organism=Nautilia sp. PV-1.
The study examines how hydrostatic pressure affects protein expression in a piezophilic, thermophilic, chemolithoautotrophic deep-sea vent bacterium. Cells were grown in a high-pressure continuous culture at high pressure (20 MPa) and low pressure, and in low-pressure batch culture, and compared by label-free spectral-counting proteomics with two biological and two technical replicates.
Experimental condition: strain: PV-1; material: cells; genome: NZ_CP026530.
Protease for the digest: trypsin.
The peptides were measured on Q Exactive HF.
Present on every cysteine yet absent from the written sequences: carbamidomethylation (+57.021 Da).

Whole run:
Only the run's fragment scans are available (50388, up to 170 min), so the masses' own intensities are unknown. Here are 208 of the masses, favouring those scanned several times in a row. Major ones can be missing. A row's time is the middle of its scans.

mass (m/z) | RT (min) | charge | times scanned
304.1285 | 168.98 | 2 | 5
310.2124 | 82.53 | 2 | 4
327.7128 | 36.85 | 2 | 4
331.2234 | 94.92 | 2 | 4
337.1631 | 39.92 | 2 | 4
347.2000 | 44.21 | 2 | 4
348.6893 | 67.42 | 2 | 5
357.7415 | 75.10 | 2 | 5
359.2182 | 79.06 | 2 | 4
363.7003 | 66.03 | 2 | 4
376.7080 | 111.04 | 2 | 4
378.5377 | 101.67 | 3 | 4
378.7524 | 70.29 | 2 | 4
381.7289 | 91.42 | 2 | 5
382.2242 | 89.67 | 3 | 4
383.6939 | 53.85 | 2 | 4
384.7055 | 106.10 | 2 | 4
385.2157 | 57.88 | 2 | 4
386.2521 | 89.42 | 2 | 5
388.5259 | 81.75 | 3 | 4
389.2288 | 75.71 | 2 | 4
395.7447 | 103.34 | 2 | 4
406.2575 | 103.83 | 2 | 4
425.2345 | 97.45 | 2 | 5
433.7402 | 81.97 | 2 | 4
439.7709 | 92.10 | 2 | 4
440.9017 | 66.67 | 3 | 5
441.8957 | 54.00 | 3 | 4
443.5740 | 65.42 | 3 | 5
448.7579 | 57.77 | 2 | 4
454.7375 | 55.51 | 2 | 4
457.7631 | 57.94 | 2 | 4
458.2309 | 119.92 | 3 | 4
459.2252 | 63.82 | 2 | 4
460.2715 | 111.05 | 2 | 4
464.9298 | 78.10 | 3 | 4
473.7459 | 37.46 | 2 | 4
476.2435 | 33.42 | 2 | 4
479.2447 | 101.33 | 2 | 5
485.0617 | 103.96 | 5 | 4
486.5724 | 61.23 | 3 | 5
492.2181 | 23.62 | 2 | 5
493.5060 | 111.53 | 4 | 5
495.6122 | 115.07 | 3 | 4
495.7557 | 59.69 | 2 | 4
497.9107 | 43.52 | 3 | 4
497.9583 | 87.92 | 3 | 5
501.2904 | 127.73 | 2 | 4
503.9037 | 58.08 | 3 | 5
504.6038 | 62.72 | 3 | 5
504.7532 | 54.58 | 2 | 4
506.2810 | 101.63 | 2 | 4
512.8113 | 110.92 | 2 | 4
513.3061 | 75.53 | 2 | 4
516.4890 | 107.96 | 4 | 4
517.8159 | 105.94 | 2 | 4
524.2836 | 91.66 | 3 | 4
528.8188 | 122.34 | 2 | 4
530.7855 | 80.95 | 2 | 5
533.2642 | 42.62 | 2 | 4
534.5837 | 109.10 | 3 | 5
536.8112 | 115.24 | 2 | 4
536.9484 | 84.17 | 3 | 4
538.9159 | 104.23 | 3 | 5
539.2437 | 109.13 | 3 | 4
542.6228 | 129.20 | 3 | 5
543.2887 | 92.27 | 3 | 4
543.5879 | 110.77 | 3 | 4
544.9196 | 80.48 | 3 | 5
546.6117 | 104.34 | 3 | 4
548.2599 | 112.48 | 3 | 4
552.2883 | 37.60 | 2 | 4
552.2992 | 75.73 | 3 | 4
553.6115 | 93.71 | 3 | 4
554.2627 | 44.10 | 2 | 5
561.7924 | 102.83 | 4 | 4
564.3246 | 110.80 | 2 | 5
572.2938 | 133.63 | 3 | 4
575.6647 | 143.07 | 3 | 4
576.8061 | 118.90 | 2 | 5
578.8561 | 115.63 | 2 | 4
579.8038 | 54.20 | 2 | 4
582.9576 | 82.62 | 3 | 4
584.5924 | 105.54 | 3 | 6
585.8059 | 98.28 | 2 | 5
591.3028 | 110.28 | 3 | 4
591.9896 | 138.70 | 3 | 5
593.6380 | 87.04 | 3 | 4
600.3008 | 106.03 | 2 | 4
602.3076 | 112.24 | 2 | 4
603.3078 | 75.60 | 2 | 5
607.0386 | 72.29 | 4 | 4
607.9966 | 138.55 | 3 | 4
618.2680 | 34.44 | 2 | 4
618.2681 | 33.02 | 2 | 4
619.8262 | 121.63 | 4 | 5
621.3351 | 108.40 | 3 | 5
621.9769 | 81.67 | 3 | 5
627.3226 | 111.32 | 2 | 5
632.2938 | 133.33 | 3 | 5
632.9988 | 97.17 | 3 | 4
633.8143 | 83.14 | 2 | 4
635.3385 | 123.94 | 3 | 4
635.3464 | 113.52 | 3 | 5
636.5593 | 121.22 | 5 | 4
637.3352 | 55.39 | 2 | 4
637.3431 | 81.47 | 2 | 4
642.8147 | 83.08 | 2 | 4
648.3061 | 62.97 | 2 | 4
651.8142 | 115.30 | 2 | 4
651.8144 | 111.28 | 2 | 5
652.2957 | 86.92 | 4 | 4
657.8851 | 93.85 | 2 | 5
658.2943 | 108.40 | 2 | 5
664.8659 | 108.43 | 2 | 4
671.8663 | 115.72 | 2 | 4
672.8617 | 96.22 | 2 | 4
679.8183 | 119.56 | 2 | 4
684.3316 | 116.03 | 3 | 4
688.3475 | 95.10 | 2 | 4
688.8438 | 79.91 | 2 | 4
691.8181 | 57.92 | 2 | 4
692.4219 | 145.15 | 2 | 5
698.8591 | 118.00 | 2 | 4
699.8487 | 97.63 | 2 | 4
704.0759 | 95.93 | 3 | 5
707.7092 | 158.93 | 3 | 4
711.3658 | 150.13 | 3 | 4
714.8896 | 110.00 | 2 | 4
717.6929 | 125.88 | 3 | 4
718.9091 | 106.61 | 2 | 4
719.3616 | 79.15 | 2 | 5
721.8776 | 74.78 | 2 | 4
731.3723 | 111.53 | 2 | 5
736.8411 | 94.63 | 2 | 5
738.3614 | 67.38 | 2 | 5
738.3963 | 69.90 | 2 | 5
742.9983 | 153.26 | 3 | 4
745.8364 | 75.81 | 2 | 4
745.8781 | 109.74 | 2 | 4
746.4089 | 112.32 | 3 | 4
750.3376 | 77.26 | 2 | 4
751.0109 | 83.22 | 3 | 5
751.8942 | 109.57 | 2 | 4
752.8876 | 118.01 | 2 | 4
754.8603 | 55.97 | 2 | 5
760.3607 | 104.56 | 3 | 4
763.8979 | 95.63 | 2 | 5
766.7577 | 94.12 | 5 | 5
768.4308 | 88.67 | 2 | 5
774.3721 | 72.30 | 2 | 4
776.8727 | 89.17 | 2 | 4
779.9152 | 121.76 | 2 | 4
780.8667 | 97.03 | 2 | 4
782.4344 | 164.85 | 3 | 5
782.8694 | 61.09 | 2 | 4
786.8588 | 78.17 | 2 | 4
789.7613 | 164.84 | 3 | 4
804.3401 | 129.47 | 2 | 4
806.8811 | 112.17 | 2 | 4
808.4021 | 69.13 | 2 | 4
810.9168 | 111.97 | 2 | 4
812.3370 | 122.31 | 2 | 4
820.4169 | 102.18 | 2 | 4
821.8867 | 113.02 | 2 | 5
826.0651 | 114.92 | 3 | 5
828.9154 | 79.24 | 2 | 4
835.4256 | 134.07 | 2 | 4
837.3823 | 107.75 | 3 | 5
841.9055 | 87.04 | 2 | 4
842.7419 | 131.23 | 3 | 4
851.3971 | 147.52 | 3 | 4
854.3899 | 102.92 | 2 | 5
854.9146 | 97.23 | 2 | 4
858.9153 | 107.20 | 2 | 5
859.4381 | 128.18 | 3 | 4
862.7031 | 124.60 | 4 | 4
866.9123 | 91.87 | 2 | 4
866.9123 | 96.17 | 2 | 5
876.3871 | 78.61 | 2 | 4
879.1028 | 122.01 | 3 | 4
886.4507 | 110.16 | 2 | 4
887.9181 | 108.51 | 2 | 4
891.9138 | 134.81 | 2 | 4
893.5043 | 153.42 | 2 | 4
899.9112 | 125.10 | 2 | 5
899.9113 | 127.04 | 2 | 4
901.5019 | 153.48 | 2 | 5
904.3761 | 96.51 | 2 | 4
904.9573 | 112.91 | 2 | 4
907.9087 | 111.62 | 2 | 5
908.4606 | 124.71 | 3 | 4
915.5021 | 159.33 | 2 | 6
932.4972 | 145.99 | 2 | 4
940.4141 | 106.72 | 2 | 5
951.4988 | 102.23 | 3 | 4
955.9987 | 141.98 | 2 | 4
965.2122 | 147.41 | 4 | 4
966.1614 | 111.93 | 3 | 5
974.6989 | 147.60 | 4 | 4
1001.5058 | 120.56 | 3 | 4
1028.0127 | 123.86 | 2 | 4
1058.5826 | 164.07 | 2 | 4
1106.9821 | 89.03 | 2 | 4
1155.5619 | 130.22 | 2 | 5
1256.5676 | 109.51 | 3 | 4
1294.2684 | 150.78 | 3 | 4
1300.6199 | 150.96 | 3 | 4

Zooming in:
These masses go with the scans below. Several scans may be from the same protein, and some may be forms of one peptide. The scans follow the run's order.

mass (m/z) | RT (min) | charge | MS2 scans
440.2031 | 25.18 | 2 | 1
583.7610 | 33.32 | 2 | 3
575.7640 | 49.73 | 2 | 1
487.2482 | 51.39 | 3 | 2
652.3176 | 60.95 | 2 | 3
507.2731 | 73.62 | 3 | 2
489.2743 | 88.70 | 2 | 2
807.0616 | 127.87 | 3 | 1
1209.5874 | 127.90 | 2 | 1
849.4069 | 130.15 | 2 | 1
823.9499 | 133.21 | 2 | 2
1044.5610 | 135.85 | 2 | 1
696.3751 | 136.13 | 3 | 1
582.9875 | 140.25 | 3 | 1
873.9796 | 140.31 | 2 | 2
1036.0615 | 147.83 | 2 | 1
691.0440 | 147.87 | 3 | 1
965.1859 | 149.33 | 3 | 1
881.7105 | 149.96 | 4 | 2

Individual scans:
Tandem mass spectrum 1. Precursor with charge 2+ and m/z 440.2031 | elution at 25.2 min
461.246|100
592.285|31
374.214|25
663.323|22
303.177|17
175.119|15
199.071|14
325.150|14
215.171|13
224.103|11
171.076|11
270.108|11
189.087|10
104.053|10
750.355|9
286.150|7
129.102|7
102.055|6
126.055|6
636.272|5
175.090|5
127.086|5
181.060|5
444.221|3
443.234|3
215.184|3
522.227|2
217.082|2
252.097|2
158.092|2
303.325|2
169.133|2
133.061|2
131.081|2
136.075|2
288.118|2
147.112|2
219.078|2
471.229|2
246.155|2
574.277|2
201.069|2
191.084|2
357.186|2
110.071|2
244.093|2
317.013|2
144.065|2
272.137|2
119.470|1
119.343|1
Candidate: ESAMSAGAR - very high, 99%
Fragment annotation: 175.119 [y1], 246.155 [y2], 303.177 [y3], 374.214 [y4], 461.246 [y5], 592.285 [y6], 663.323 [y7], 750.355 [y8], 217.082 [b2], 288.118 [b3], 158.092 [y1-NH3], 286.150 [y3-NH3], 357.186 [y4-NH3], 443.234 [y5-H2O], 444.221 [y5-NH3], 574.277 [y6-H2O], 199.071 [b2-H2O], 270.108 [b3-H2O], 102.055 [a1], 189.087 [a2], 191.084 [internal MS-CO], 201.069 [internal MS-H2O], 219.078 [internal MS], 104.053 [imm. M]

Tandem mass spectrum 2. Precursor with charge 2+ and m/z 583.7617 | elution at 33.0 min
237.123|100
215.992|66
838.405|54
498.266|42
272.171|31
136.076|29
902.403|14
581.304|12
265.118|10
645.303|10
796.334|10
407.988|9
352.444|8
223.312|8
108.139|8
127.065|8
Candidate: TYEQM(ox)PEPR - very high, 99%
Fragment annotation: 272.171 [y2], 498.266 [y4], 645.303 [y5], 902.403 [y7], 265.118 [b2], 581.304 [y5-CH4SO], 838.405 [y7-CH4SO], 237.123 [a2], 136.076 [imm. Y]

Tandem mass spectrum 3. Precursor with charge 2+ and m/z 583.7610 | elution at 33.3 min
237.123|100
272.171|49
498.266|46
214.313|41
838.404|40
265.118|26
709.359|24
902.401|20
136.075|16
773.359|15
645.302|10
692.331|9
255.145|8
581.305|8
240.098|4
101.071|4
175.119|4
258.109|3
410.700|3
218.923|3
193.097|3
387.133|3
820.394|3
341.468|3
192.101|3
The same precursor as scan 2 and at about the same time. The peaks in common include that scan's b2, y2, y4, y5 and y7.
Candidate: TYEQM(ox)PEPR - very high, 99%
Fragment annotation: 175.119 [y1], 272.171 [y2], 498.266 [y4], 645.302 [y5], 773.359 [y6], 902.401 [y7], 265.118 [b2], 255.145 [y2-NH3], 581.305 [y5-CH4SO], 709.359 [y6-CH4SO], 838.404 [y7-CH4SO], 237.123 [a2], 240.098 [internal EQ-H2O], 258.109 [internal EQ], 101.071 [imm. Q], 136.075 [imm. Y]

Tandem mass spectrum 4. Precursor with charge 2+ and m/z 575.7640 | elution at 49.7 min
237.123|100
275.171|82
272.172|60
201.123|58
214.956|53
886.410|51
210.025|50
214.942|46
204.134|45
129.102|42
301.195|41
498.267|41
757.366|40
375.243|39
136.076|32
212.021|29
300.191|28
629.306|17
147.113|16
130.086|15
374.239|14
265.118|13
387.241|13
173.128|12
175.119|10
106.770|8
Relative to scan 3, this peptide measures about 15.99 Da lighter. The peaks in common include scan 3's b2, y1, y2 and y4. Shifted by that mass: that scan's y5 to 629.306, y6 to 757.366, y7 to 886.410.
Candidate: TYEQMPEPR - very high, 99%
Fragment annotation: 175.119 [y1], 272.172 [y2], 498.267 [y4], 629.306 [y5], 757.366 [y6], 886.410 [y7], 265.118 [b2], 237.123 [a2], 136.076 [imm. Y]

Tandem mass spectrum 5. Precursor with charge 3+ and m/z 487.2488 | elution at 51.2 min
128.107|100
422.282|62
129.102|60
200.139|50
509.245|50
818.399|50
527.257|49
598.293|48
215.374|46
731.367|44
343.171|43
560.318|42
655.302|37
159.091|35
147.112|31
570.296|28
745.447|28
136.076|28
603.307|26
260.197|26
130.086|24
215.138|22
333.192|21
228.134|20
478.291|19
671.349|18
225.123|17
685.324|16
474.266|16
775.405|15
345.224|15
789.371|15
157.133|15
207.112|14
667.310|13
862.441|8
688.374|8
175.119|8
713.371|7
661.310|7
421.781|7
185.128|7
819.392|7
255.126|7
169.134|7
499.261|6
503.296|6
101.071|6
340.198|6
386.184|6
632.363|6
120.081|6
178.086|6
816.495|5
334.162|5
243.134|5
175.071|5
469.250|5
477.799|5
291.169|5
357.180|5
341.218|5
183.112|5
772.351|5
Candidate: RGEPSASSQGGLWK - very high, 99%
Fragment annotation: 147.112 [y1], 333.192 [y2], 503.296 [y4], 560.318 [y5], 688.374 [y6], 775.405 [y7], 862.441 [y8], 343.171 [b3], 527.257 [b5], 598.293 [b6], 685.324 [b7], 772.351 [b8], 129.102 [y1-H2O], 130.086 [y1-NH3], 671.349 [y6-NH3], 509.245 [b5-H2O], 255.126 [b5-H2O^2], 667.310 [b7-H2O], 334.162 [b7-H2O^2], 499.261 [a5], 570.296 [a6], 228.134 [internal GGL], 101.071 [imm. Q], 159.091 [imm. W]

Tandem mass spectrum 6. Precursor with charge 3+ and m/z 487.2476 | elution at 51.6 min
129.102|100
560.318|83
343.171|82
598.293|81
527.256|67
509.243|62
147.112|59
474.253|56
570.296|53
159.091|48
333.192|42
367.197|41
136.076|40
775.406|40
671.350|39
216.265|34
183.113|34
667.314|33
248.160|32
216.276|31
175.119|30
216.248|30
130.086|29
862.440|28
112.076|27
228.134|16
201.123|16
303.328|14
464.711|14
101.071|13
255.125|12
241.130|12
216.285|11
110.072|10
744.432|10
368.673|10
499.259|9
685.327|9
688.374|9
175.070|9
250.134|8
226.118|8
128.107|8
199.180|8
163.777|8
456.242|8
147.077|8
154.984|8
Same precursor as scan 5 and at about the same time. Shared peaks include scan 5's b6, b7, y1, y2, y5, y6, y7 and y8.
Candidate: RGEPSASSQGGLWK - very high, 99%
Fragment annotation: 147.112 [y1], 333.192 [y2], 560.318 [y5], 688.374 [y6], 775.406 [y7], 862.440 [y8], 343.171 [b3], 527.256 [b5], 598.293 [b6], 685.327 [b7], 129.102 [y1-H2O], 130.086 [y1-NH3], 671.350 [y6-NH3], 509.243 [b5-H2O], 255.125 [b5-H2O^2], 667.314 [b7-H2O], 499.259 [a5], 570.296 [a6], 147.077 [internal SS-CO], 175.070 [internal SS], 228.134 [internal GGL], 101.071 [imm. Q], 159.091 [imm. W]

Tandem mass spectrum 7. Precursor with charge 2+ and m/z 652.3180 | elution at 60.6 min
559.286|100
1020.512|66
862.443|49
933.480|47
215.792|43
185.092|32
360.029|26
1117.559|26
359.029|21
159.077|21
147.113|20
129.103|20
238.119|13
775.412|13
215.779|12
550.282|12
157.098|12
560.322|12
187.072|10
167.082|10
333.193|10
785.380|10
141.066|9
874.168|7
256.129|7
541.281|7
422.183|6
Relative to scan 6, the neutral mass is about 156.10 Da lighter. The peaks in common include scan 6's y1, y2, y5, y7 and y8. Moved by the same mass: scan 6's b3 to 187.072 (b2 here).
Candidate: GEPSASSQGGLWK - very high, 99%
Fragment annotation: 147.113 [y1], 333.193 [y2], 560.322 [y5], 775.412 [y7], 862.443 [y8], 933.480 [y9], 1020.512 [y10], 1117.559 [y11], 559.286 [y11^2], 187.072 [b2], 129.103 [y1-H2O], 550.282 [y11-H2O^2], 159.077 [a2], 256.129 [a3], 157.098 [internal PS-CO], 167.082 [internal PS-H2O], 185.092 [internal PS]

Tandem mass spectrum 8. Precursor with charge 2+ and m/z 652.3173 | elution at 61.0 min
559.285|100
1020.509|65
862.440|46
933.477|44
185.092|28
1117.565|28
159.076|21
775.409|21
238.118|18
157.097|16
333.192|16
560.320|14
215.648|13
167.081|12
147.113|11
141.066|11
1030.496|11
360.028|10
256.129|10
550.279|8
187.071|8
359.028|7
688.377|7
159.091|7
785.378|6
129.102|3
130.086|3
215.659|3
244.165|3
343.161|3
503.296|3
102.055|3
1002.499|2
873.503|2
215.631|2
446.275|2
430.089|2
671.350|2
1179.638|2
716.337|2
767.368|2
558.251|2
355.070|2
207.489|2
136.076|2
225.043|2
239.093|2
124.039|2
Same precursor as scan 7 and at about the same time. The peaks in common include scan 7's y2, y5, y7, y8, y9, y10, y11 and y11^2.
Candidate: GEPSASSQGGLWK - very high, 99%
Fragment annotation: 147.113 [y1], 333.192 [y2], 446.275 [y3], 503.296 [y4], 560.320 [y5], 688.377 [y6], 775.409 [y7], 862.440 [y8], 933.477 [y9], 1020.509 [y10], 1117.565 [y11], 559.285 [y11^2], 187.071 [b2], 129.102 [y1-H2O], 130.086 [y1-NH3], 671.350 [y6-NH3], 1002.499 [y10-H2O], 550.279 [y11-H2O^2], 159.076 [a2], 256.129 [a3], 157.097 [internal PS-CO], 167.081 [internal PS-H2O], 185.092 [internal PS], 343.161 [internal PSAS], 558.251 [internal PSASSQ], 102.055 [imm. E], 159.091 [imm. W]

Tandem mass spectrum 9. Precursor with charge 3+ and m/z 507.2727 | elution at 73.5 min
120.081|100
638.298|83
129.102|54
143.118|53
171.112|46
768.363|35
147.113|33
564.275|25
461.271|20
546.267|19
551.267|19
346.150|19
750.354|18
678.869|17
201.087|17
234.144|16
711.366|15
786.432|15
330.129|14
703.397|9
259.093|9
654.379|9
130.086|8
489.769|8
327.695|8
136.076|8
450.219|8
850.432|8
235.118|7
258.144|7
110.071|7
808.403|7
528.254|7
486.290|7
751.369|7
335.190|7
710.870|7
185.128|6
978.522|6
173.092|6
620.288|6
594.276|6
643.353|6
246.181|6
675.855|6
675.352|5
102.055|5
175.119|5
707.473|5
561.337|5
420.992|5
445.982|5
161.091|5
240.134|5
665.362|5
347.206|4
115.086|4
Candidate: VAEEIKM(ox)EIGSAVK - very high, 99%
Fragment annotation: 147.113 [y1], 246.181 [y2], 461.271 [y5], 703.397 [y7], 850.432 [y8], 978.522 [y9], 489.769 [y9^2], 675.352 [y12^2], 710.870 [y13^2], 171.112 [b2], 129.102 [y1-H2O], 130.086 [y1-NH3], 786.432 [y8-CH4SO], 643.353 [y12-CH4SO^2], 678.869 [y13-CH4SO^2], 143.118 [a2], 240.134 [internal IGS-H2O], 258.144 [internal IGS], 330.129 [internal AEE], 102.055 [imm. E], 675.855 [y12^2 13C]

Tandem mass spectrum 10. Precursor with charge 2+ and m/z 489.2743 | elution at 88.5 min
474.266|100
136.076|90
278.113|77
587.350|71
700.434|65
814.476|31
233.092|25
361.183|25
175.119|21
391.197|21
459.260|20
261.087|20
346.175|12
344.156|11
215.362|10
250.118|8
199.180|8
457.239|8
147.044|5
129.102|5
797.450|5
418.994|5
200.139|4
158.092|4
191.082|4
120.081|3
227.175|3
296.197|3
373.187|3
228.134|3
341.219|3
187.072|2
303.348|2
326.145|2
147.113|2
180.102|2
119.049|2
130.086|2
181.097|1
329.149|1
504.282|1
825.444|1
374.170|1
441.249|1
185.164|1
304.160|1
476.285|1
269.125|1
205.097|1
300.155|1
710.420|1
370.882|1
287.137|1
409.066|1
Candidate: YNLIIGER - very high, 99%
Fragment annotation: 175.119 [y1], 304.160 [y2], 361.183 [y3], 474.266 [y4], 587.350 [y5], 700.434 [y6], 814.476 [y7], 278.113 [b2], 391.197 [b3], 504.282 [b4], 158.092 [y1-NH3], 287.137 [y2-NH3], 344.156 [y3-NH3], 457.239 [y4-NH3], 797.450 [y7-NH3], 261.087 [b2-NH3], 373.187 [b3-H2O], 374.170 [b3-NH3], 250.118 [a2], 476.285 [a4], 187.072 [internal GE], 199.180 [internal LI-CO], 200.139 [internal NL-CO], 227.175 [internal LI], 228.134 [internal NL], 300.155 [internal IGE], 341.219 [internal NLI], 136.076 [imm. Y]

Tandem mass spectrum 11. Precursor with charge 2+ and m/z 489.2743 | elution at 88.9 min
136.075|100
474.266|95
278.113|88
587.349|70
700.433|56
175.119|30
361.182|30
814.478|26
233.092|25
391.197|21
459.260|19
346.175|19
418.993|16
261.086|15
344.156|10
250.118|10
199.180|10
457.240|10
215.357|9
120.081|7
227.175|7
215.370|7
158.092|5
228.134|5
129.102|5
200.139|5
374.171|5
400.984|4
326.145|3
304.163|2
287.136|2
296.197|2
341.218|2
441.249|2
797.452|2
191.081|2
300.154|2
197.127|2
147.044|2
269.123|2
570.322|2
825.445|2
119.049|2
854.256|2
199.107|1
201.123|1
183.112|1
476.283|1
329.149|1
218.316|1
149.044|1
Same precursor as scan 10 and at about the same time. Shared peaks include scan 10's b3, y1, y2, y3, y4, y5, y6 and y7.
Candidate: YNLIIGER - very high, 99%
Fragment annotation: 175.119 [y1], 304.163 [y2], 361.182 [y3], 474.266 [y4], 587.349 [y5], 700.433 [y6], 814.478 [y7], 278.113 [b2], 391.197 [b3], 158.092 [y1-NH3], 287.136 [y2-NH3], 344.156 [y3-NH3], 457.240 [y4-NH3], 570.322 [y5-NH3], 797.452 [y7-NH3], 261.086 [b2-NH3], 374.171 [b3-NH3], 250.118 [a2], 199.180 [internal LI-CO], 200.139 [internal NL-CO], 227.175 [internal LI], 228.134 [internal NL], 300.154 [internal IGE], 341.218 [internal NLI], 136.075 [imm. Y]

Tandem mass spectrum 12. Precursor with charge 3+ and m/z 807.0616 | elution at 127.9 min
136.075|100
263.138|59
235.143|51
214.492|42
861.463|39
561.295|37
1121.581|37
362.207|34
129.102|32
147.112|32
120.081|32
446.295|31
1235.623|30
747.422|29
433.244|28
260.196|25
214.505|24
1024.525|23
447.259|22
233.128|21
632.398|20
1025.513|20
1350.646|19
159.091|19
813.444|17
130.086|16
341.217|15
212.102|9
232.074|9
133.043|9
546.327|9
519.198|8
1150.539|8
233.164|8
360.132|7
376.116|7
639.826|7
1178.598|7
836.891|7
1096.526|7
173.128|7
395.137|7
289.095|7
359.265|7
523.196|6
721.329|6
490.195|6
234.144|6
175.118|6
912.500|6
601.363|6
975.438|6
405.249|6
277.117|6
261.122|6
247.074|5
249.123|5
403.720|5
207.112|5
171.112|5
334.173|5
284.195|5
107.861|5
Candidate: YVVAIGACAYDGGPYNDSVSVIK picked at isotope +1 - very high, 99%
Fragment annotation: 147.112 [y1], 260.196 [y2], 359.265 [y3], 446.295 [y4], 632.398 [y6], 747.422 [y7], 861.463 [y8], 1024.525 [y9], 1121.581 [y10], 561.295 [y10^2], 1178.598 [y11], 1235.623 [y12], 1350.646 [y13], 263.138 [b2], 362.207 [b3], 433.244 [b4], 546.327 [b5], 129.102 [y1-H2O], 130.086 [y1-NH3], 235.143 [a2], 405.249 [a4], 171.112 [internal VA], 212.102 [internal GGP], 232.074 [internal AC], 233.128 [internal PY-CO], 261.122 [internal PY], 284.195 [internal VAI], 289.095 [internal GAC], 341.217 [internal VAIG], 360.132 [internal GACA], 395.137 [internal CAY], 490.195 [internal PYND], 133.043 [imm. C(cam)], 136.075 [imm. Y]

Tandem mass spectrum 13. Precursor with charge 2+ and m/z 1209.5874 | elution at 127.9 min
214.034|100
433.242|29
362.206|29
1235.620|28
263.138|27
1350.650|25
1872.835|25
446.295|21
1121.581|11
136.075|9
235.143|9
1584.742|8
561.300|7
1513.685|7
Candidate: YVVAIGACAYDGGPYNDSVSVIK - high, 90%
Fragment annotation: 446.295 [y4], 1121.581 [y10], 1235.620 [y12], 1350.650 [y13], 1584.742 [y15], 1872.835 [y18], 263.138 [b2], 362.206 [b3], 433.242 [b4], 235.143 [a2], 136.075 [imm. Y]

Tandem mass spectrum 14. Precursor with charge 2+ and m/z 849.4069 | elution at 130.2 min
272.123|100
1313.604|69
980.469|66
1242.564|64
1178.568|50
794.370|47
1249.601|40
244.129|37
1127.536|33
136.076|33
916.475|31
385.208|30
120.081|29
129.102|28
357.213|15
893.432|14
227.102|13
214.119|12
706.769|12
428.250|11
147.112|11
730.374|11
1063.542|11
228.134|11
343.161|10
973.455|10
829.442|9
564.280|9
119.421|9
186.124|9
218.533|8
Candidate: N(deam)GVIADFSVTEEM(ox)IR - high, 90%
Fragment annotation: 564.280 [y4], 794.370 [y6], 893.432 [y7], 980.469 [y8], 1127.536 [y9], 1242.564 [y10], 1313.604 [y11], 272.123 [b3], 385.208 [b4], 730.374 [y6-CH4SO], 829.442 [y7-CH4SO], 916.475 [y8-CH4SO], 1063.542 [y9-CH4SO], 1178.568 [y10-CH4SO], 1249.601 [y11-CH4SO], 244.129 [a3], 357.213 [a4], 120.081 [imm. F]

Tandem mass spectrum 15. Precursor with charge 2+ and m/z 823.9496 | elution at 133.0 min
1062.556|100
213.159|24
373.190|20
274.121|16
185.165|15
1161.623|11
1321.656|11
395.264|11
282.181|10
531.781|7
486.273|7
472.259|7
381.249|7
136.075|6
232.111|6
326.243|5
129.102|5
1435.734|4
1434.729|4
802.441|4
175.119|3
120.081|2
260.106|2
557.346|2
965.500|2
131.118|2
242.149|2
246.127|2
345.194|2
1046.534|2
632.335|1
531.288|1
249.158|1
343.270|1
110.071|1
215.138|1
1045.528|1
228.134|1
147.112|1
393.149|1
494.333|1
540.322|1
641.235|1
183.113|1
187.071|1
Candidate: IVICVPYGLTQVER - very high, 99%
Fragment annotation: 175.119 [y1], 531.288 [y4], 632.335 [y5], 802.441 [y7], 965.500 [y8], 1062.556 [y9], 531.781 [y9^2], 1161.623 [y10], 1321.656 [y11], 1434.729 [y12], 213.159 [b2], 326.243 [b3], 486.273 [b4], 1045.528 [y9-NH3], 185.165 [a2], 215.138 [internal LT], 228.134 [internal QV], 232.111 [internal CV-CO], 246.127 [internal IC-CO], 260.106 [internal CV], 274.121 [internal IC], 373.190 [internal VIC], 472.259 [internal VICV], 136.075 [imm. Y], 1046.534 [y9-NH3 13C], 1435.734 [y12 13C]

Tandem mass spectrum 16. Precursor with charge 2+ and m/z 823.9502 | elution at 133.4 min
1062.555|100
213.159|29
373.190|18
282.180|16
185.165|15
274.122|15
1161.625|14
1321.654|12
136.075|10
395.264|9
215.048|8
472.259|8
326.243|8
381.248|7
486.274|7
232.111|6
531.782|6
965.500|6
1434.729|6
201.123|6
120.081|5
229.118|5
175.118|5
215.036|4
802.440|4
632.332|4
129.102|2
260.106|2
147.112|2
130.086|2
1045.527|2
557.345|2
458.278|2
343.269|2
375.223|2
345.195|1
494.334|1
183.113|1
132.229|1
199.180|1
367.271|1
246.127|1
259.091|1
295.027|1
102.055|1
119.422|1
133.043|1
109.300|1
The same precursor as scan 15 and at about the same time. The peaks in common include that scan's y5, y7, y8, y9, y9^2, y10, y11 and y12.
Candidate: IVICVPYGLTQVER - very high, 99%
Fragment annotation: 175.118 [y1], 632.332 [y5], 802.440 [y7], 965.500 [y8], 1062.555 [y9], 531.782 [y9^2], 1161.625 [y10], 1321.654 [y11], 1434.729 [y12], 213.159 [b2], 326.243 [b3], 486.274 [b4], 1045.527 [y9-NH3], 185.165 [a2], 458.278 [a4], 201.123 [internal VE-CO], 229.118 [internal VE], 232.111 [internal CV-CO], 246.127 [internal IC-CO], 260.106 [internal CV], 274.122 [internal IC], 373.190 [internal VIC], 472.259 [internal VICV], 102.055 [imm. E], 133.043 [imm. C(cam)], 136.075 [imm. Y]

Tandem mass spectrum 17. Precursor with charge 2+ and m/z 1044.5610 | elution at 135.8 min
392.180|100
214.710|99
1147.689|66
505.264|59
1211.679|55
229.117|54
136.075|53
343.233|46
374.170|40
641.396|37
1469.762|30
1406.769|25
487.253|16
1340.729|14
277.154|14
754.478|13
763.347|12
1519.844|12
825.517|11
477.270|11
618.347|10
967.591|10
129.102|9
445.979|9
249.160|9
Candidate: EVYLIEEPM(ox)AAAIGAGLPVK picked at isotope +1 - high, 90%; else EVYLIEEP(ox)MAAAIGAGLPVK picked at isotope +1 - very low, 5%
Localization is not certain.
Fragment annotation (top candidate): 343.233 [y3], 641.396 [y7], 754.478 [y8], 825.517 [y9], 967.591 [y11], 1211.679 [y13], 1340.729 [y14], 1469.762 [y15], 229.117 [b2], 392.180 [b3], 505.264 [b4], 618.347 [b5], 129.102 [y1-H2O], 374.170 [b3-H2O], 487.253 [b4-H2O], 477.270 [a4], 249.160 [internal YL-CO], 277.154 [internal YL], 136.075 [imm. Y]

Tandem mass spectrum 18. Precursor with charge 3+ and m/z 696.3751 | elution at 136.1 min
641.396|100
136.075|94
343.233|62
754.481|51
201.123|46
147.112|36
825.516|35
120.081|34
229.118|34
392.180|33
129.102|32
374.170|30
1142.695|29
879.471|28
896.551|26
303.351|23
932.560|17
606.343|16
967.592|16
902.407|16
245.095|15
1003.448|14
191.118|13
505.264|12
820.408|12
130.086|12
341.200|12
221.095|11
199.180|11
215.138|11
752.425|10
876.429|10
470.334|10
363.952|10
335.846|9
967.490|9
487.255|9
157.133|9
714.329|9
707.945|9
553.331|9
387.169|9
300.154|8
Candidate: EVYLIEEPM(ox)AAAIGAGLPVK - very high, 98%
Fragment annotation: 147.112 [y1], 343.233 [y3], 641.396 [y7], 754.481 [y8], 825.516 [y9], 896.551 [y10], 967.592 [y11], 606.343 [y13^2], 229.118 [b2], 392.180 [b3], 505.264 [b4], 876.429 [b7], 129.102 [y1-H2O], 130.086 [y1-NH3], 374.170 [b3-H2O], 487.255 [b4-H2O], 201.123 [a2], 245.095 [internal PM(ox)], 387.169 [internal PM(ox)AA], 136.075 [imm. Y]

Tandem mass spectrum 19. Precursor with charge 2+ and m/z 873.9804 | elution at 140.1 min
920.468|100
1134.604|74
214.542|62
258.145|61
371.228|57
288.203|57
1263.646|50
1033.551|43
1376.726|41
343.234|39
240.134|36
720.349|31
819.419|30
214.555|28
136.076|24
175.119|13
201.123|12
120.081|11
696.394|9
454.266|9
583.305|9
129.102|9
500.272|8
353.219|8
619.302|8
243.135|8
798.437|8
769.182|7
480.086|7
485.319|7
Candidate: ISGLLETITVTSEDIR - very high, 99%
Fragment annotation: 175.119 [y1], 288.203 [y2], 619.302 [y5], 720.349 [y6], 819.419 [y7], 920.468 [y8], 1033.551 [y9], 1134.604 [y10], 1263.646 [y11], 1376.726 [y12], 201.123 [b2], 258.145 [b3], 371.228 [b4], 240.134 [b3-H2O], 353.219 [b4-H2O], 696.394 [b7-H2O], 343.234 [a4], 243.135 [internal LE]

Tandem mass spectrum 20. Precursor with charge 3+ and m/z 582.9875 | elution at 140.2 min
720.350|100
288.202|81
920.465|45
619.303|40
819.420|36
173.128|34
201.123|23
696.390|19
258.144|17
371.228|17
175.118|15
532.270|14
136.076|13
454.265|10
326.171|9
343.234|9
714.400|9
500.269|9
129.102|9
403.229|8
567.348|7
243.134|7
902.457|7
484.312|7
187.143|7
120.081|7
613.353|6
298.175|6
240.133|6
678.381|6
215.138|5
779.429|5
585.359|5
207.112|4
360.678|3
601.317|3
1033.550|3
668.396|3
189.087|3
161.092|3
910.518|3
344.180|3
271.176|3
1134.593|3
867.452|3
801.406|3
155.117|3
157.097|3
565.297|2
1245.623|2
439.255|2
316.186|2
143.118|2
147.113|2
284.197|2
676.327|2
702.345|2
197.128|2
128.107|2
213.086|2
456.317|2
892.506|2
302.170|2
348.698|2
The same neutral mass as scan 19, in a different charge state and at about the same time. Shared peaks include that scan's y1, y2, y5, y6, y7, y8, y9 and y10.
Candidate: ISGLLETITVTSEDIR - very high, 99%
Fragment annotation: 175.118 [y1], 288.202 [y2], 403.229 [y3], 532.270 [y4], 619.303 [y5], 720.350 [y6], 360.678 [y6^2], 819.420 [y7], 920.465 [y8], 1033.550 [y9], 1134.593 [y10], 201.123 [b2], 258.144 [b3], 371.228 [b4], 484.312 [b5], 613.353 [b6], 714.400 [b7], 271.176 [y2-NH3], 702.345 [y6-H2O], 801.406 [y7-H2O], 902.457 [y8-H2O], 1245.623 [y11-H2O], 240.133 [b3-H2O], 696.390 [b7-H2O], 910.518 [b9-H2O], 173.128 [a2], 343.234 [a4], 456.317 [a5], 585.359 [a6], 161.092 [internal TS-CO], 187.143 [internal TI-CO], 189.087 [internal TS], 197.128 [internal TI-H2O], 215.138 [internal TI], 243.134 [internal LE], 284.197 [internal GLL], 298.175 [internal TIT-H2O], 302.170 [internal TVT], 316.186 [internal TIT], 326.171 [internal LET-H2O], 344.180 [internal LET]

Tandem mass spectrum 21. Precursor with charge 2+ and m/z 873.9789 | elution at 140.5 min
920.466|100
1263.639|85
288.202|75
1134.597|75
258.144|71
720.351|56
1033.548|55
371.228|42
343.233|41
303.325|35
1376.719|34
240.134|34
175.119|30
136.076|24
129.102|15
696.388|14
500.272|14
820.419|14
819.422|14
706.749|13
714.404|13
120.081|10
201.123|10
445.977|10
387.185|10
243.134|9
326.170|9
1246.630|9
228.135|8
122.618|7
Same neutral mass as scan 20, in a different charge state and at about the same time. The peaks in common include scan 20's b7, y1, y2, y6, y7, y8, y9 and y10.
Candidate: ISGLLETITVTSEDIR - very high, 99%
Fragment annotation: 175.119 [y1], 288.202 [y2], 720.351 [y6], 819.422 [y7], 920.466 [y8], 1033.548 [y9], 1134.597 [y10], 1263.639 [y11], 1376.719 [y12], 201.123 [b2], 258.144 [b3], 371.228 [b4], 714.404 [b7], 240.134 [b3-H2O], 696.388 [b7-H2O], 343.233 [a4], 243.134 [internal LE], 820.419 [y7 13C]

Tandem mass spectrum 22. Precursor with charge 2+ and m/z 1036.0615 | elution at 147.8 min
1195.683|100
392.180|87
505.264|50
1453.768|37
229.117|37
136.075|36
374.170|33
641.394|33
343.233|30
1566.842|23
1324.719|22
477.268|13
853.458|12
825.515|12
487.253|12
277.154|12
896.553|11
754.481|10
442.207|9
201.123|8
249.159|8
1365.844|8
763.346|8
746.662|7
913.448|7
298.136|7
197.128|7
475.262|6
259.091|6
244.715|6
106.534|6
Compared with scan 18, the neutral mass is about 16.00 Da lighter. Shared peaks include that scan's b2, b3, b4, y3, y7, y8, y9 and y10.
Candidate: EVYLIEEPMAAAIGAGLPVK - very high, 99%
Fragment annotation: 343.233 [y3], 641.394 [y7], 754.481 [y8], 825.515 [y9], 896.553 [y10], 1195.683 [y13], 1324.719 [y14], 1453.768 [y15], 1566.842 [y16], 229.117 [b2], 392.180 [b3], 505.264 [b4], 374.170 [b3-H2O], 487.253 [b4-H2O], 201.123 [a2], 477.268 [a4], 197.128 [internal PV], 249.159 [internal YL-CO], 259.091 [internal EE], 277.154 [internal YL], 442.207 [internal PMAAA], 136.075 [imm. Y]

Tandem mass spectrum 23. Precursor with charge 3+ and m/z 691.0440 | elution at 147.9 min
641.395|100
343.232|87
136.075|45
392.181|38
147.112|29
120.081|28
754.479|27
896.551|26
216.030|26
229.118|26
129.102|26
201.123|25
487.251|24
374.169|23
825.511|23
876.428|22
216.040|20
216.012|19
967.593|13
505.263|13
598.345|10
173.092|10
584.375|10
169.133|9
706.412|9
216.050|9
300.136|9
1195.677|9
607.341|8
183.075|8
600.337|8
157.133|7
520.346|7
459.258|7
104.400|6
The same neutral mass as scan 22, in a different charge state and at about the same time. Shared peaks include that scan's b3, b4, y3, y7, y8, y9, y10 and y13.
Candidate: EVYLIEEPMAAAIGAGLPVK - very high, 99%
Fragment annotation: 147.112 [y1], 343.232 [y3], 584.375 [y6], 641.395 [y7], 754.479 [y8], 825.511 [y9], 896.551 [y10], 967.593 [y11], 1195.677 [y13], 598.345 [y13^2], 229.118 [b2], 392.181 [b3], 505.263 [b4], 876.428 [b7], 129.102 [y1-H2O], 374.169 [b3-H2O], 487.251 [b4-H2O], 600.337 [b5-H2O], 201.123 [a2], 300.136 [internal PMA], 136.075 [imm. Y]

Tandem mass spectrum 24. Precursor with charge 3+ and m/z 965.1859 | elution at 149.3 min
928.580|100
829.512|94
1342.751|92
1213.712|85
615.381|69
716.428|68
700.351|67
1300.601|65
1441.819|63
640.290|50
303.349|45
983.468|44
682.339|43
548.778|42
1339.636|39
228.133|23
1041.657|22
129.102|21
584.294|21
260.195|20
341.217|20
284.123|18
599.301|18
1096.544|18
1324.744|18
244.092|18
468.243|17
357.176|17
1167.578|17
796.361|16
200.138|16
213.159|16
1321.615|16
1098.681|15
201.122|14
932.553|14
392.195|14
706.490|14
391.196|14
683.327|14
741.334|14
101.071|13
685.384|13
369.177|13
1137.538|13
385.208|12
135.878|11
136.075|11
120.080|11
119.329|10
Candidate: QVLEETPADLAGDIVEN(deam)GIVLTGGGALLK - very high, 98%
Fragment annotation: 260.195 [y2], 615.381 [y7], 716.428 [y8], 829.512 [y9], 928.580 [y10], 1041.657 [y11], 1098.681 [y12], 1213.712 [y13], 1342.751 [y14], 1441.819 [y15], 228.133 [b2], 341.217 [b3], 599.301 [b5], 700.351 [b6], 983.468 [b9], 1096.544 [b10], 1167.578 [b11], 1339.636 [b13], 129.102 [y1-H2O], 1324.744 [y14-H2O], 682.339 [b6-H2O], 683.327 [b6-NH3], 1321.615 [b13-H2O], 101.071 [a1], 200.138 [a2], 213.159 [internal VL], 244.092 [internal AGD], 284.123 [internal PAD], 357.176 [internal DLAG], 385.208 [internal GDIV], 468.243 [internal PADLA]

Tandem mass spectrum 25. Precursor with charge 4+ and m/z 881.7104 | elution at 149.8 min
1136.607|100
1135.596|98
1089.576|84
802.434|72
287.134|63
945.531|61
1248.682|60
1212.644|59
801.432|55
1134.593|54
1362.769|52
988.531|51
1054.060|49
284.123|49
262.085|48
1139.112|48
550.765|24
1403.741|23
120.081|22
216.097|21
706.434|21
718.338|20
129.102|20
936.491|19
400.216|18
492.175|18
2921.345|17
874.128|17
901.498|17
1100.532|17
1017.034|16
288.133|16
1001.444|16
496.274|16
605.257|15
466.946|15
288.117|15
Candidate: NM(ox)TEILPADVFVAGCPPRPEAIIAGLEELKEK - high, 90%
Fragment annotation: 945.531 [y8], 1054.060 [y19^2], 1089.576 [y20^2], 1139.112 [y21^2], 1212.644 [y22^2], 1403.741 [y26^2], 262.085 [b2], 492.175 [b4], 605.257 [b5], 718.338 [b6], 1001.444 [b9], 1100.532 [b10], 129.102 [y1-H2O], 1017.034 [y18-NH3^2], 284.123 [internal PAD], 120.081 [imm. F]

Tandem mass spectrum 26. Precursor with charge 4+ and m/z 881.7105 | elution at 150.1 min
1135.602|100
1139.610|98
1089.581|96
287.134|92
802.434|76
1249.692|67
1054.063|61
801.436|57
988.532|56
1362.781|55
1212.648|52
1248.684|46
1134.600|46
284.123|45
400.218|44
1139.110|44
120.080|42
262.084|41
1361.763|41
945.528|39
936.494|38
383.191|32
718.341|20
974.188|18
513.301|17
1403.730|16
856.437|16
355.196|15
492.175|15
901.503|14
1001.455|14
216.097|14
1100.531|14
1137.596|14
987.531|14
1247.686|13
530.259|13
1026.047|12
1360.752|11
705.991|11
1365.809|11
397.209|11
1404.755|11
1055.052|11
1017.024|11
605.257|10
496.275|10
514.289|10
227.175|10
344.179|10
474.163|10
The same precursor as scan 25 and at about the same time. Recurring here: scan 25's b9, b10, y8, y19^2, y20^2, y21^2, y22^2 and y26^2.
Candidate: NM(ox)TEILPADVFVAGCPPRPEAIIAGLEELKEK - high, 90%
Fragment annotation: 945.528 [y8], 1054.063 [y19^2], 1089.581 [y20^2], 1139.110 [y21^2], 1212.648 [y22^2], 1403.730 [y26^2], 262.084 [b2], 492.175 [b4], 605.257 [b5], 718.341 [b6], 1001.455 [b9], 1100.531 [b10], 1017.024 [y18-NH3^2], 474.163 [b4-H2O], 284.123 [internal PAD], 344.179 [internal TEI], 383.191 [internal PADV], 397.209 [internal LPAD], 530.259 [internal PADVF], 120.080 [imm. F], 1139.610 [y21^2 13C]

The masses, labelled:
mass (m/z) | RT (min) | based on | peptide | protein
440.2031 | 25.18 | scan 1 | ESAMSAGAR | mreB
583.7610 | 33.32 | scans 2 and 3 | TYEQM(ox)PEPR | NADH-ubiquinone oxidoreductase 20 kDa subunit (B9L626)
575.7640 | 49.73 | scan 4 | TYEQMPEPR | NADH-ubiquinone oxidoreductase 20 kDa subunit (B9L626)
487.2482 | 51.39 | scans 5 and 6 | RGEPSASSQGGLWK | NADH-ubiquinone oxidoreductase 20 kDa subunit (B9L626)
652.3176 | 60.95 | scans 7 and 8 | GEPSASSQGGLWK | NADH-ubiquinone oxidoreductase 20 kDa subunit (B9L626)
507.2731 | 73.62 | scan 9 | VAEEIKM(ox)EIGSAVK | mreB
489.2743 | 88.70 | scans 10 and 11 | YNLIIGER | mreB
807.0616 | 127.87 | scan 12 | YVVAIGACAYDGGPYNDSVSVIK picked at isotope +1 | NADH-ubiquinone oxidoreductase 20 kDa subunit (B9L626)
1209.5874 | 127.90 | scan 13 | YVVAIGACAYDGGPYNDSVSVIK | NADH-ubiquinone oxidoreductase 20 kDa subunit (B9L626)
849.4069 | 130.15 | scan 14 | N(deam)GVIADFSVTEEM(ox)IR | mreB
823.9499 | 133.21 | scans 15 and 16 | IVICVPYGLTQVER | mreB
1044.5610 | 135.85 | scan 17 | EVYLIEEPM(ox)AAAIGAGLPVK picked at isotope +1 (site uncertain) | mreB
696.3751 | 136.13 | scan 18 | EVYLIEEPM(ox)AAAIGAGLPVK | mreB
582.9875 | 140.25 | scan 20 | ISGLLETITVTSEDIR | mreB
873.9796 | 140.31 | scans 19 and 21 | ISGLLETITVTSEDIR | mreB
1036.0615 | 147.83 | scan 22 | EVYLIEEPMAAAIGAGLPVK | mreB
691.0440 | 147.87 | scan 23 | EVYLIEEPMAAAIGAGLPVK | mreB
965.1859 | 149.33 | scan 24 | QVLEETPADLAGDIVEN(deam)GIVLTGGGALLK | mreB
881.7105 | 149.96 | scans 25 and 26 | NM(ox)TEILPADVFVAGCPPRPEAIIAGLEELKEK | NADH-ubiquinone oxidoreductase 20 kDa subunit (B9L626)

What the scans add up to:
- Scans 1, 9, 10, 11, 14, 15, 16, 17, 18, 19, 20, 21, 22, 23 and 24: 8 peptides of Cell shape-determining protein MreB (mreB, B9L774, Nautilia profundicola). These scans cover residues 76-90, 107-120, 125-153, 203-224, 239-254 and 270-298 of its 341 residues.
- Scans 2, 3, 4, 5, 6, 7, 8, 12, 13, 25 and 26: 5 peptides of NADH-ubiquinone oxidoreductase 20 kDa subunit (NAMH_1422, B9L626, Nautilia profundicola). These scans cover residues 74-137 and 140-153 of its 157 residues.